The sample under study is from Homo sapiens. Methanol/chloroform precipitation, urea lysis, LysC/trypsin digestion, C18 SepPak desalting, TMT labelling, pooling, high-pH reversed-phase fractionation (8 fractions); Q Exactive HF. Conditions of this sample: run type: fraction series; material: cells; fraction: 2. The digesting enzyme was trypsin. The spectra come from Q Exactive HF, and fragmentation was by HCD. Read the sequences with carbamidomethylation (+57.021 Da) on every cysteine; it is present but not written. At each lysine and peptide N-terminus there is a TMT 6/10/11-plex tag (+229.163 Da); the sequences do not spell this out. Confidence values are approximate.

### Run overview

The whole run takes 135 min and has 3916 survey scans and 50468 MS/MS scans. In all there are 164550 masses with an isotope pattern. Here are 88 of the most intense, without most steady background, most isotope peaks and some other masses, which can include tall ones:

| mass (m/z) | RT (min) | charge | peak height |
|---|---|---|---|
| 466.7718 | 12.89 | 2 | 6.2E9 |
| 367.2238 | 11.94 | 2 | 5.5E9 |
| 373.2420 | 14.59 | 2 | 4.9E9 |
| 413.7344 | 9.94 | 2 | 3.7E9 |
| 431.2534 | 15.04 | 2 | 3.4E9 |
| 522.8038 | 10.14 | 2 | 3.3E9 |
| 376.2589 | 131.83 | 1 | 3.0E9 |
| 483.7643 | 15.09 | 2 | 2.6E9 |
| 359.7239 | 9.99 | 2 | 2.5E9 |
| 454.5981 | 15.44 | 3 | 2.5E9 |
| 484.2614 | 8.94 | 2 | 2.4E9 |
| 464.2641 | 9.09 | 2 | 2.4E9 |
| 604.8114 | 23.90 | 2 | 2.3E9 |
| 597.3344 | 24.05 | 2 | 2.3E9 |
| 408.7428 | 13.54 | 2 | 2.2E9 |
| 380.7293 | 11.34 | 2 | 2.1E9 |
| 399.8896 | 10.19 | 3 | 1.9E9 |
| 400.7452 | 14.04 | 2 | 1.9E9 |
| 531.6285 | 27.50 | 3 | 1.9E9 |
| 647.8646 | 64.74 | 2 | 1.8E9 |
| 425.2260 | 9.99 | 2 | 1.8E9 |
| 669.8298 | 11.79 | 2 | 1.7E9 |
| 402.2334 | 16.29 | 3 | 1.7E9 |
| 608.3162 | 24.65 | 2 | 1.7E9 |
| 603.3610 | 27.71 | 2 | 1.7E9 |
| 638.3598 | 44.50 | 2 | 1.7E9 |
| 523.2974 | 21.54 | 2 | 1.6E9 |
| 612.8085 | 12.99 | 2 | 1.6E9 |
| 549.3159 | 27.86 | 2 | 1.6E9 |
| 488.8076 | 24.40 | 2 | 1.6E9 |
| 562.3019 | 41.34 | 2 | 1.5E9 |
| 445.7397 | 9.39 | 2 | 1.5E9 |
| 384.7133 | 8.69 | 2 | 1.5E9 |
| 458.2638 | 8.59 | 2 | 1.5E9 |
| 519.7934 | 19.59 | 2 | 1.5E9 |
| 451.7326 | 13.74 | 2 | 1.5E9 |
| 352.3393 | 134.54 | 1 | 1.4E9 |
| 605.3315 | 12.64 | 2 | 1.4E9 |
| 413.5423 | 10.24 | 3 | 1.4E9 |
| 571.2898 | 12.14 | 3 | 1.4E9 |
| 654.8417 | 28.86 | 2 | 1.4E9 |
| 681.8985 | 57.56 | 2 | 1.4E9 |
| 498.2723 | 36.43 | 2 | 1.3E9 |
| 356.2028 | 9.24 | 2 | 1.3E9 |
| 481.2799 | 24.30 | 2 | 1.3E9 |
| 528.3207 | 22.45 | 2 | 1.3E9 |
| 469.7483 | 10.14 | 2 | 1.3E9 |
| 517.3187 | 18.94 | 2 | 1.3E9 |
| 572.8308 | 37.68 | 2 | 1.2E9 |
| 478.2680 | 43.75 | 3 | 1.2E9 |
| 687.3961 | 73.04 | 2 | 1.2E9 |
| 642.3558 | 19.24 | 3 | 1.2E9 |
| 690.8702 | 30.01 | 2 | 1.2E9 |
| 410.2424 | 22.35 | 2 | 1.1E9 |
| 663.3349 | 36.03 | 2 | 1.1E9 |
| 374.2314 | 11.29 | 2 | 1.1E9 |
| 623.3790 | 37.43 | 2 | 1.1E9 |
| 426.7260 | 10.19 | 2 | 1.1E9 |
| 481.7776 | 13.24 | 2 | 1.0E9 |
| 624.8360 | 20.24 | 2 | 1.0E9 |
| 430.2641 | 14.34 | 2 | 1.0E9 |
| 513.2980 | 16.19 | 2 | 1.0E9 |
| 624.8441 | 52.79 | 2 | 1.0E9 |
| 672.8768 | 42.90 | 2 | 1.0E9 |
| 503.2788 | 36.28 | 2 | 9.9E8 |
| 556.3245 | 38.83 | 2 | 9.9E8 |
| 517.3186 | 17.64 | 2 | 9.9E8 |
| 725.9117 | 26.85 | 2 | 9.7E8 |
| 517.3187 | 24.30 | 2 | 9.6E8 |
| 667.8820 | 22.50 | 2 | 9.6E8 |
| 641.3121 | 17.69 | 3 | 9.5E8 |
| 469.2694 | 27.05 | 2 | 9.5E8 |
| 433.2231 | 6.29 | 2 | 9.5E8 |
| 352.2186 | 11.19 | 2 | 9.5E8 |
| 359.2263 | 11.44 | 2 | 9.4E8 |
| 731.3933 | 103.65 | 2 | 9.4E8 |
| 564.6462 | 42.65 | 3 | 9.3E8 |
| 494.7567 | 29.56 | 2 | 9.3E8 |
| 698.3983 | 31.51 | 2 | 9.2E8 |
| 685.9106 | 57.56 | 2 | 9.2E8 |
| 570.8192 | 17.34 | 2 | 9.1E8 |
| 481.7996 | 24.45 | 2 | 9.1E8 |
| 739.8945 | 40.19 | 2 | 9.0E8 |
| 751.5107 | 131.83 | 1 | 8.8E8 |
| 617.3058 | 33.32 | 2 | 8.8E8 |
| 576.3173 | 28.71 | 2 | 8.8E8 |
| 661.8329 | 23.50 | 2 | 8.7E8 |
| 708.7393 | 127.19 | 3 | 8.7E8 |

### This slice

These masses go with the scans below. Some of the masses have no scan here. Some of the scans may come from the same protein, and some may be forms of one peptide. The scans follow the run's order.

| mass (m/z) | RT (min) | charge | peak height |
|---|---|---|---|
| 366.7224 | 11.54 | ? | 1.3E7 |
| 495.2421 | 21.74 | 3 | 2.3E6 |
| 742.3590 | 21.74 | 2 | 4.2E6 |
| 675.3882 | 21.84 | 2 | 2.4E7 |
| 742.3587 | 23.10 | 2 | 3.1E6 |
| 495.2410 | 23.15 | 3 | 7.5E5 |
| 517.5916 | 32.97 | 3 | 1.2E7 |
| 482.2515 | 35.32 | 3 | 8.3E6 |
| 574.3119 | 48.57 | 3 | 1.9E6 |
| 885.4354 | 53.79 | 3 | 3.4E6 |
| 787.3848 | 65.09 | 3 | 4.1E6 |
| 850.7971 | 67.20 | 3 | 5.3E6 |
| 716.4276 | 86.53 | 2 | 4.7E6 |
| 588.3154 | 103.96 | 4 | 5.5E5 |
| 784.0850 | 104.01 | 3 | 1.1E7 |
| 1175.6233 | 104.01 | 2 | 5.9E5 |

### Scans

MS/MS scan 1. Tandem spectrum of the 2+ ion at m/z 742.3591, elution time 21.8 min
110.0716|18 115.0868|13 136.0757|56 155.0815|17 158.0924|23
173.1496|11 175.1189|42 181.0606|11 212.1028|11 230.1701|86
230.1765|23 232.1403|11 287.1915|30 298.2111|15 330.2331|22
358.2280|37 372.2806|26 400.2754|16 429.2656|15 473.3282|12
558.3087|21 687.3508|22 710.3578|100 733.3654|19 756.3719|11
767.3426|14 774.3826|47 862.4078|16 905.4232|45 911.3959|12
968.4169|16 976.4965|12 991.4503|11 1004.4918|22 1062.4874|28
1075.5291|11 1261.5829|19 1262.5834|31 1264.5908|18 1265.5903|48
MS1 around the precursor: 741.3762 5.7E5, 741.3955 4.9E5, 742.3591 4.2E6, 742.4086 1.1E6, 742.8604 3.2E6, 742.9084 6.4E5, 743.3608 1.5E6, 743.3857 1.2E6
Annotated peaks:
y1 +R: 175.1189
b1 +Q: 358.2280
b2 +A: 429.2656
b3 +E: 558.3087
b4 +E: 687.3508
b5 +S: 774.3826
b6 +M: 905.4232
b7 +V: 1004.4918
b8 +A: 1075.5291
y1-NH3: 158.0924
y7-CH4SO: 733.3654
y8-CH4SO: 862.4078
y9-CH4SO: 991.4503
y10-CH4SO: 1062.4874
b5-H2O: 756.3719
a1: 330.2331
a7: 976.4965
p-CH4SO^2: 710.3578
cleaved tag: 230.1701
Peptide: QAEESMVASM[Oxidation]R
Reliability: secure, 99%
Other candidates: nothing close

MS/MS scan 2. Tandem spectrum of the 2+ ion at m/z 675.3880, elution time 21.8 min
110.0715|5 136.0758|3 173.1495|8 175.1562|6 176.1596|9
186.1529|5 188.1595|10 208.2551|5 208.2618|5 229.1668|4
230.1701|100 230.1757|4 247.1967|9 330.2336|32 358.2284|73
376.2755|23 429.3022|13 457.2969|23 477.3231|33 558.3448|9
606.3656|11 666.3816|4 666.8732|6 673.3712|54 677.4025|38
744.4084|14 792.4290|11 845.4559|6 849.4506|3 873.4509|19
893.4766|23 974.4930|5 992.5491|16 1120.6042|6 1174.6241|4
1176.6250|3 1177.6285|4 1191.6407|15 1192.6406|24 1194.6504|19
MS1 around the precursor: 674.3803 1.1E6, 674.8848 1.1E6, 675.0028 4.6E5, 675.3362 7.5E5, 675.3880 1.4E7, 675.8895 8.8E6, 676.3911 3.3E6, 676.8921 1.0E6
Annotated peaks:
y1 +K: 376.2755
y2 +T: 477.3231
y3 +E: 606.3656
y4 +A: 677.4025
y5 +D: 792.4290
y6 +T: 893.4766
y7 +V: 992.5491
b1 +Q: 358.2284
b2 +V: 457.2969
b3 +T: 558.3448
b4 +D: 673.3712
b5 +A: 744.4084
b6 +E: 873.4509
b7 +T: 974.4930
a1: 330.2336
a2: 429.3022
a6: 845.4559
p-H2O^2: 666.3816
p-NH3^2: 666.8732
cleaved tag: 230.1701
Peptide: QVTDAETK
Reliability: probable, 90%
Other candidates: nothing close

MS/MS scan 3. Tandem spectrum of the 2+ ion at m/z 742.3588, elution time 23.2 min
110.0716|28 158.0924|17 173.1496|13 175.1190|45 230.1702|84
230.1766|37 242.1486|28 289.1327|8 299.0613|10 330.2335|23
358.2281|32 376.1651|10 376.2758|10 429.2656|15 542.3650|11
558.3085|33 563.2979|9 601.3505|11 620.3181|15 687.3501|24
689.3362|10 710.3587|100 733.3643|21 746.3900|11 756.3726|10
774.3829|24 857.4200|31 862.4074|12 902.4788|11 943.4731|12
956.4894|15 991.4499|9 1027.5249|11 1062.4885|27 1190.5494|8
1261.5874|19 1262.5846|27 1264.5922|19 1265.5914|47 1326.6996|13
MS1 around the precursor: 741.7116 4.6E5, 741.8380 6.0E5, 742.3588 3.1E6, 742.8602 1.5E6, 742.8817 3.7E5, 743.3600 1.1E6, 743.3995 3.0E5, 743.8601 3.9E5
Same precursor as scan 1. A modification may sit on another residue here, which would move the fragments between the two sites. Recurring here: that scan's b1, b2, b3, b4, b5 and y1.
Annotated peaks:
y1 +R: 175.1190
y5: 563.2979
b1 +Q: 358.2281
b2 +A: 429.2656
b3 +E: 558.3085
b4 +E: 687.3501
b5 +S: 774.3829
y1-NH3: 158.0924
y2-NH3: 289.1327
y3-NH3: 376.1651
y7-CH4SO: 733.3643
y8-CH4SO: 862.4074
y9-CH4SO: 991.4499
y10-CH4SO: 1062.4885
b5-H2O: 756.3726
b6-CH4SO: 857.4200
b7-CH4SO: 956.4894
b8-CH4SO: 1027.5249
a1: 330.2335
a5: 746.3900
p-CH4SO^2: 710.3587
cleaved tag: 230.1702
Peptide: QAEESM[Oxidation]VASMR
Reliability: secure, 99%
Other candidates: nothing close

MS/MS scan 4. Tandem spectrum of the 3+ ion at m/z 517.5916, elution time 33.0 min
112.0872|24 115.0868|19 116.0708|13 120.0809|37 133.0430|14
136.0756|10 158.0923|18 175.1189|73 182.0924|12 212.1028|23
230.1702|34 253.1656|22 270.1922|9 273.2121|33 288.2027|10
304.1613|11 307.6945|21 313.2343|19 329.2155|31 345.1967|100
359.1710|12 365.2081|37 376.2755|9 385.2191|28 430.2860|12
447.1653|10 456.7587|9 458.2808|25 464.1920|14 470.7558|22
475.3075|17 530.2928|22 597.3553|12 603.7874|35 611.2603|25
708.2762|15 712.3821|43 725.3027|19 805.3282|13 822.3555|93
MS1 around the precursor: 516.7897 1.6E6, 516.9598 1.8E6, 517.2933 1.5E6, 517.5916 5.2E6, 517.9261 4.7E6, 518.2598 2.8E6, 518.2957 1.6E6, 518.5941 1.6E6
Annotated peaks:
y1 +R: 175.1189
y2 +E: 304.1613
y3 +C: 464.1920
y4 +F: 611.2603
y5 +N: 725.3027
y6 +P: 822.3555
y9^2 +IRD: 603.7874
b1 +D: 345.1967
b2 +I: 458.2808
b3^2 +R: 307.6945
b4^2 +D: 365.2081
b6^2 +PN: 470.7558
y1-NH3: 158.0923
y3-NH3: 447.1653
y5-NH3: 708.2762
y6-NH3: 805.3282
b3-NH3: 597.3553
b4-NH3: 712.3821
a2: 430.2860
int PN: 212.1028
int IR: 270.1922
int PNF: 359.1710
int IRD: 385.2191
immonium R-NH3: 112.0872
immonium F: 120.0809
immonium C(cam): 133.0430
cleaved tag: 230.1702
Peptide: DIRDPNFCER
Reliability: secure, 99%
Other candidates: nothing close

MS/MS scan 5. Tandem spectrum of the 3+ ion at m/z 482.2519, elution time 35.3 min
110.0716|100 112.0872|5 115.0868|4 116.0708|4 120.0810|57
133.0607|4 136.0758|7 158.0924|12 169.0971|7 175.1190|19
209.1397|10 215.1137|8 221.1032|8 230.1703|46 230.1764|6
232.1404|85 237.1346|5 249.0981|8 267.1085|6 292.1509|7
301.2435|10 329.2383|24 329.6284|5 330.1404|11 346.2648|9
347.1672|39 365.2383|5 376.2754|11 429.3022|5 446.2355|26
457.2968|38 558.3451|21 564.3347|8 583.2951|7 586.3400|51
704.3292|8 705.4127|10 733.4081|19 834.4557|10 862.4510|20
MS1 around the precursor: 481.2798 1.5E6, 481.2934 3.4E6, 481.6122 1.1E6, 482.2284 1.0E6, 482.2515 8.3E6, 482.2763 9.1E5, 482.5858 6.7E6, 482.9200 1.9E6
Annotated peaks:
y1 +R: 175.1190
y2 +G: 232.1404
y3 +N[Deamidated]: 347.1672
y4 +V: 446.2355
y5 +H: 583.2951
y5^2: 292.1509
b1 +V: 329.2383
b2 +Q: 457.2968
b3 +E: 586.3400
b4 +F: 733.4081
b5 +E: 862.4510
y1-NH3: 158.0924
y2-NH3: 215.1137
y3-NH3: 330.1404
a1: 301.2435
a2: 429.3022
a3: 558.3451
a4: 705.4127
a5: 834.4557
int HV-CO: 209.1397
int HV: 237.1346
int EH-H2O: 249.0981
int EH: 267.1085
immonium H: 110.0716
immonium R-NH3: 112.0872
immonium F: 120.0810
cleaved tag: 230.1703
Peptide: VQEFEHVN[Deamidated]GR
Reliability: secure, 99%
Other candidates: nothing close

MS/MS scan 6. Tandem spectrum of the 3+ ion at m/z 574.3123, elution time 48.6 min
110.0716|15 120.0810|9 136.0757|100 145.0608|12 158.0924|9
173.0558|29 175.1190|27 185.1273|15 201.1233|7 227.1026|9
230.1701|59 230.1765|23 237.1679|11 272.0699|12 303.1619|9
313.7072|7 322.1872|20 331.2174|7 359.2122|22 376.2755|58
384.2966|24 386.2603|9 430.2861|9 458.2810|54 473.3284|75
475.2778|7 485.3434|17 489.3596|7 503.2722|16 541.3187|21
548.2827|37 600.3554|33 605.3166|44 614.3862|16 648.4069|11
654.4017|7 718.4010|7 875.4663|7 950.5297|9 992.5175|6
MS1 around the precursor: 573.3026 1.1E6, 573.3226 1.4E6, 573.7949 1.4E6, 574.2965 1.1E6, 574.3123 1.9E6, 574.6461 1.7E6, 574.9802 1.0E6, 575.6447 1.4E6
Annotated peaks:
y1 +K: 376.2755
y2 +P: 473.3284
y2^2: 237.1679
y6: 875.4663
b1 +E: 359.2122
b2 +V: 458.2810
b3 +M[Oxidation]: 605.3166
b4 +L: 718.4010
b3-CH4SO: 541.3187
b4-CH4SO: 654.4017
a1: 331.2174
a2: 430.2861
cleaved tag: 230.1701
Peptide: EVM[Oxidation]LQN[Deamidated]GETPK
Reliability: probable, 90%
Other candidates: nothing close

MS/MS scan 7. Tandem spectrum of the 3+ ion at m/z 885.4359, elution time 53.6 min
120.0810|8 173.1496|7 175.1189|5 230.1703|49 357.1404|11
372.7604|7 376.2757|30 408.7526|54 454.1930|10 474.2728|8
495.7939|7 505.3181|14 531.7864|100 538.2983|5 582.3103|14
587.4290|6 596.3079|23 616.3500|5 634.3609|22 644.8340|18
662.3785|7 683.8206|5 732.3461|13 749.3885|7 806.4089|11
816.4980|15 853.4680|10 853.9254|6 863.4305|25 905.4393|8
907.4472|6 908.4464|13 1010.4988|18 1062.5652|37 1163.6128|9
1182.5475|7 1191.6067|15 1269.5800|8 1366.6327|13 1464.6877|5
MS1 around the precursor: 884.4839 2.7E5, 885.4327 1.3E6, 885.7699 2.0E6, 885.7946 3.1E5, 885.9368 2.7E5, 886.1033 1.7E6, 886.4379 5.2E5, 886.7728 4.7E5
Annotated peaks:
y1 +K: 376.2757
y2 +E: 505.3181
y3 +E: 634.3609
y4 +D: 749.3885
y5 +G: 806.4089
y6 +G: 863.4305
y7 +F: 1010.4988
y9 +GD: 1182.5475
y10 +S: 1269.5800
y11 +P: 1366.6327
y11^2: 683.8206
y12^2 +P: 732.3461
b1 +K: 587.4290
b3 +ND: 816.4980
b3^2: 408.7526
b4^2 +M: 474.2728
b5 +D: 1062.5652
b5^2: 531.7864
b6 +E: 1191.6067
b6^2: 596.3079
b7^2 +P: 644.8340
y3-H2O: 616.3500
a6: 1163.6128
int PSGD: 357.1404
int PPSGD: 454.1930
immonium F: 120.0810
cleaved tag: 230.1703
Peptide: KNDMDEPPSGDFGGDEEK
Reliability: secure, 99%
Other candidates: nothing close

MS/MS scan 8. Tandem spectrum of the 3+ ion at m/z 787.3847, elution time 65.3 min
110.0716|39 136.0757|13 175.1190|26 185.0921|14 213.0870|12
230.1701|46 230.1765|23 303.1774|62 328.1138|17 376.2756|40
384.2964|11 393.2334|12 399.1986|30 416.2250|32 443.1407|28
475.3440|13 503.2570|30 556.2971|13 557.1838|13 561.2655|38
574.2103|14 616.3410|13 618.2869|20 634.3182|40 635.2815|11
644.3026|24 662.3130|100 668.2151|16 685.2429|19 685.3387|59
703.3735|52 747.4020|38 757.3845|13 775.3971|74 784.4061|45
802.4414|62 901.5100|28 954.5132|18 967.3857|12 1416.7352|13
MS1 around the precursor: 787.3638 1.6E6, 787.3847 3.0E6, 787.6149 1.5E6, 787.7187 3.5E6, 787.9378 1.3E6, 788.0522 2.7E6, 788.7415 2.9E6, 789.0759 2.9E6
Annotated peaks:
y1 +R: 175.1190
y4 +PGS: 416.2250
y5 +S: 503.2570
y6 +L: 616.3410
y7 +S: 703.3735
y8 +V: 802.4414
y9 +V: 901.5100
b3 +CGN: 561.2655
b4 +T: 662.3130
b5 +I: 775.3971
y4-NH3: 399.1986
b4-H2O: 644.3026
b5-H2O: 757.3845
a4: 634.3182
a5: 747.4020
int SP: 185.0921
int PD: 213.0870
int PDD: 328.1138
int PDDD: 443.1407
int PDDDN: 557.1838
int PDDDNQ: 685.2429
cleaved tag: 230.1701
Peptide: CGNTIPDDDNQVVSLSPGSR
Reliability: secure, 99%
Other candidates: nothing close

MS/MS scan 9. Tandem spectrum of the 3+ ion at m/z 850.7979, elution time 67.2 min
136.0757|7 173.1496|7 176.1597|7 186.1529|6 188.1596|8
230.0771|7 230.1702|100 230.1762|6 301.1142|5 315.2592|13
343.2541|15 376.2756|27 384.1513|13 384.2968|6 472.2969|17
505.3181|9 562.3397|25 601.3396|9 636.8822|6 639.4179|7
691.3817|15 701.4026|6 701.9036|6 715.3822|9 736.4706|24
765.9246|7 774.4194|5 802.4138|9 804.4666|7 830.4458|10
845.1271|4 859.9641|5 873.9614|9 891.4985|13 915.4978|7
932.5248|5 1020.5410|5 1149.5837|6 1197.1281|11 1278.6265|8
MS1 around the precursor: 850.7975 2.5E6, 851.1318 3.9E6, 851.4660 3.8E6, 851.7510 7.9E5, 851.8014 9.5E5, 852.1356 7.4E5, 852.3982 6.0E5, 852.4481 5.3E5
Annotated peaks:
y1 +K: 376.2756
y2 +E: 505.3181
y3 +G: 562.3397
y4 +E: 691.3817
y5 +I: 804.4666
y6 +S: 891.4985
y7 +E: 1020.5410
y8 +E: 1149.5837
y9 +E: 1278.6265
b1 +I: 343.2541
b2 +E: 472.2969
b3 +E: 601.3396
b4 +N: 715.3822
b5 +S: 802.4138
b6 +L: 915.4978
b7^2 +K: 636.8822
b8^2 +E: 701.4026
b9^2 +E: 765.9246
b10^2 +E: 830.4458
b11^2 +S: 873.9614
a1: 315.2592
a5: 774.4194
p-NH3^3: 845.1271
cleaved tag: 230.1702
b8^2 isotope: 701.9036
Peptide: IEENSLKEEESIEGEK
Reliability: secure, 99%
Other candidates: nothing close

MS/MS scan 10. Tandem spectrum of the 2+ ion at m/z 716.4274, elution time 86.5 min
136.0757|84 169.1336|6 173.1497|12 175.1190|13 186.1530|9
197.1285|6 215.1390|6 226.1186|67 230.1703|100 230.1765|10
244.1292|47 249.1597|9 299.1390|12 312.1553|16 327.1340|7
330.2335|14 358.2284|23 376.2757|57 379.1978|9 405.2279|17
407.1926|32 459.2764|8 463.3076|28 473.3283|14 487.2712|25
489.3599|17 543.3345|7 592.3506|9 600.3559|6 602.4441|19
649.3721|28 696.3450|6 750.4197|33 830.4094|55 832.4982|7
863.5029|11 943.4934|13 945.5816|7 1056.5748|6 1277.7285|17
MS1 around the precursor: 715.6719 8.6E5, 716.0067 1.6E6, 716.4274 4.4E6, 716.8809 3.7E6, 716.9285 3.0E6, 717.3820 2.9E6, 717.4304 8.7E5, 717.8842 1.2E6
Annotated peaks:
y1 +K: 376.2757
y2 +L: 489.3599
y3 +I: 602.4441
y5 +DD: 832.4982
y6 +L: 945.5816
b1 +Q: 358.2284
b2 +E: 487.2712
b3 +L: 600.3559
b5 +DD: 830.4094
b6 +I: 943.4934
b7 +L: 1056.5748
a1: 330.2335
a2: 459.2764
cleaved tag: 230.1703
Peptide: QELDDILK
Reliability: secure, 99%
Other candidates: nothing close

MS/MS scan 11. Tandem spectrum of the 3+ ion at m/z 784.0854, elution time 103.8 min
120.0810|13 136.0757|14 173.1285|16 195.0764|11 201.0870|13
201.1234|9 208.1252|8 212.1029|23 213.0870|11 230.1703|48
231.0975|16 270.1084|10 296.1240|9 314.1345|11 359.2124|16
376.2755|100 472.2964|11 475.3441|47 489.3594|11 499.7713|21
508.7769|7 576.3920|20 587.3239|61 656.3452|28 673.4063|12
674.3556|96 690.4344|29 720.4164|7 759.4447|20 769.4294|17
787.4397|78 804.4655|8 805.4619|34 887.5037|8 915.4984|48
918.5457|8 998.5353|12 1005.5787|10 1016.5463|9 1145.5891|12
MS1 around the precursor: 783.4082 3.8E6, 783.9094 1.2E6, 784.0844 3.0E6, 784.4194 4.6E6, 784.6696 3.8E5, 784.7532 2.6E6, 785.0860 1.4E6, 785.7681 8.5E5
Annotated peaks:
y1 +K: 376.2755
y2 +V: 475.3441
y3 +T: 576.3920
y4 +N: 690.4344
y5 +D: 805.4619
y6 +L: 918.5457
y7 +S: 1005.5787
b1 +E: 359.2124
b2 +L: 472.2964
b3 +D: 587.3239
b4 +S: 674.3556
b5 +L: 787.4397
b6 +Q: 915.4984
b7 +T: 1016.5463
b8 +E: 1145.5891
y4-NH3: 673.4063
b4-H2O: 656.3452
b5-H2O: 769.4294
b7-H2O: 998.5353
a5: 759.4447
a6: 887.5037
int SL-CO: 173.1285
int EA: 201.0870
int SL: 201.1234
int TE-H2O: 213.0870
int TE: 231.0975
cleaved tag: 230.1703
Peptide: ELDSLQTEAESLDNTVK
Reliability: secure, 99%
Other candidates: nothing close

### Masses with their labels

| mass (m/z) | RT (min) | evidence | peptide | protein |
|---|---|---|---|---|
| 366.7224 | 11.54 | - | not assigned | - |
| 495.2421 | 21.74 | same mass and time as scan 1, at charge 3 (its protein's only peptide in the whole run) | QAEESMVASM[Oxidation]R | ARFGAP2 (rests on one peptide) |
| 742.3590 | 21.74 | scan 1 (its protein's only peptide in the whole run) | QAEESMVASM[Oxidation]R | ARFGAP2 (rests on one peptide) |
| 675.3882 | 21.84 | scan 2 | QVTDAETK | - |
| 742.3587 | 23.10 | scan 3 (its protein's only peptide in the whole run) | QAEESM[Oxidation]VASMR | ARFGAP2 (rests on one peptide) |
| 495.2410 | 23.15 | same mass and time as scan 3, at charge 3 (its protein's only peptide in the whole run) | QAEESM[Oxidation]VASMR | ARFGAP2 (rests on one peptide) |
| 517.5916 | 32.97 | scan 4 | DIRDPNFCER | LAMB1 |
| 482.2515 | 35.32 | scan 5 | VQEFEHVN[Deamidated]GR | CHD4 |
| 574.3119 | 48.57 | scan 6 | EVM[Oxidation]LQN[Deamidated]GETPK | CHD4 |
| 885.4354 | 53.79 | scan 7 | KNDMDEPPSGDFGGDEEK | CHD4 |
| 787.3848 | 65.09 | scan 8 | CGNTIPDDDNQVVSLSPGSR | LAMB1 |
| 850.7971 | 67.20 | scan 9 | IEENSLKEEESIEGEK | CHD4 |
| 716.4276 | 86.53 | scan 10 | QELDDILK | CHD4 (or a close relative) |
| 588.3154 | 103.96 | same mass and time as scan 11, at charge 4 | ELDSLQTEAESLDNTVK | LAMB1 |
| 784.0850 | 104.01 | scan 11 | ELDSLQTEAESLDNTVK | LAMB1 |
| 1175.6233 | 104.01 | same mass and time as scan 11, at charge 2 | ELDSLQTEAESLDNTVK | LAMB1 |

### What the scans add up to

- Scans 4, 8 and 11: 3 peptides of Laminin subunit beta-1 (LAMB1, P07942). These scans cover residues 388-397, 643-662 and 1284-1300 of its 1786 residues.
- Scans 5, 6, 7, 9 and 10: 5 peptides of Chromodomain-helicase-DNA-binding protein 4 (CHD4, Q14839). These scans cover residues 577-594, 1213-1220, 1506-1515, 1566-1581 and 1671-1681 of its 1912 residues. 1 of the peptides could also come from a close relative.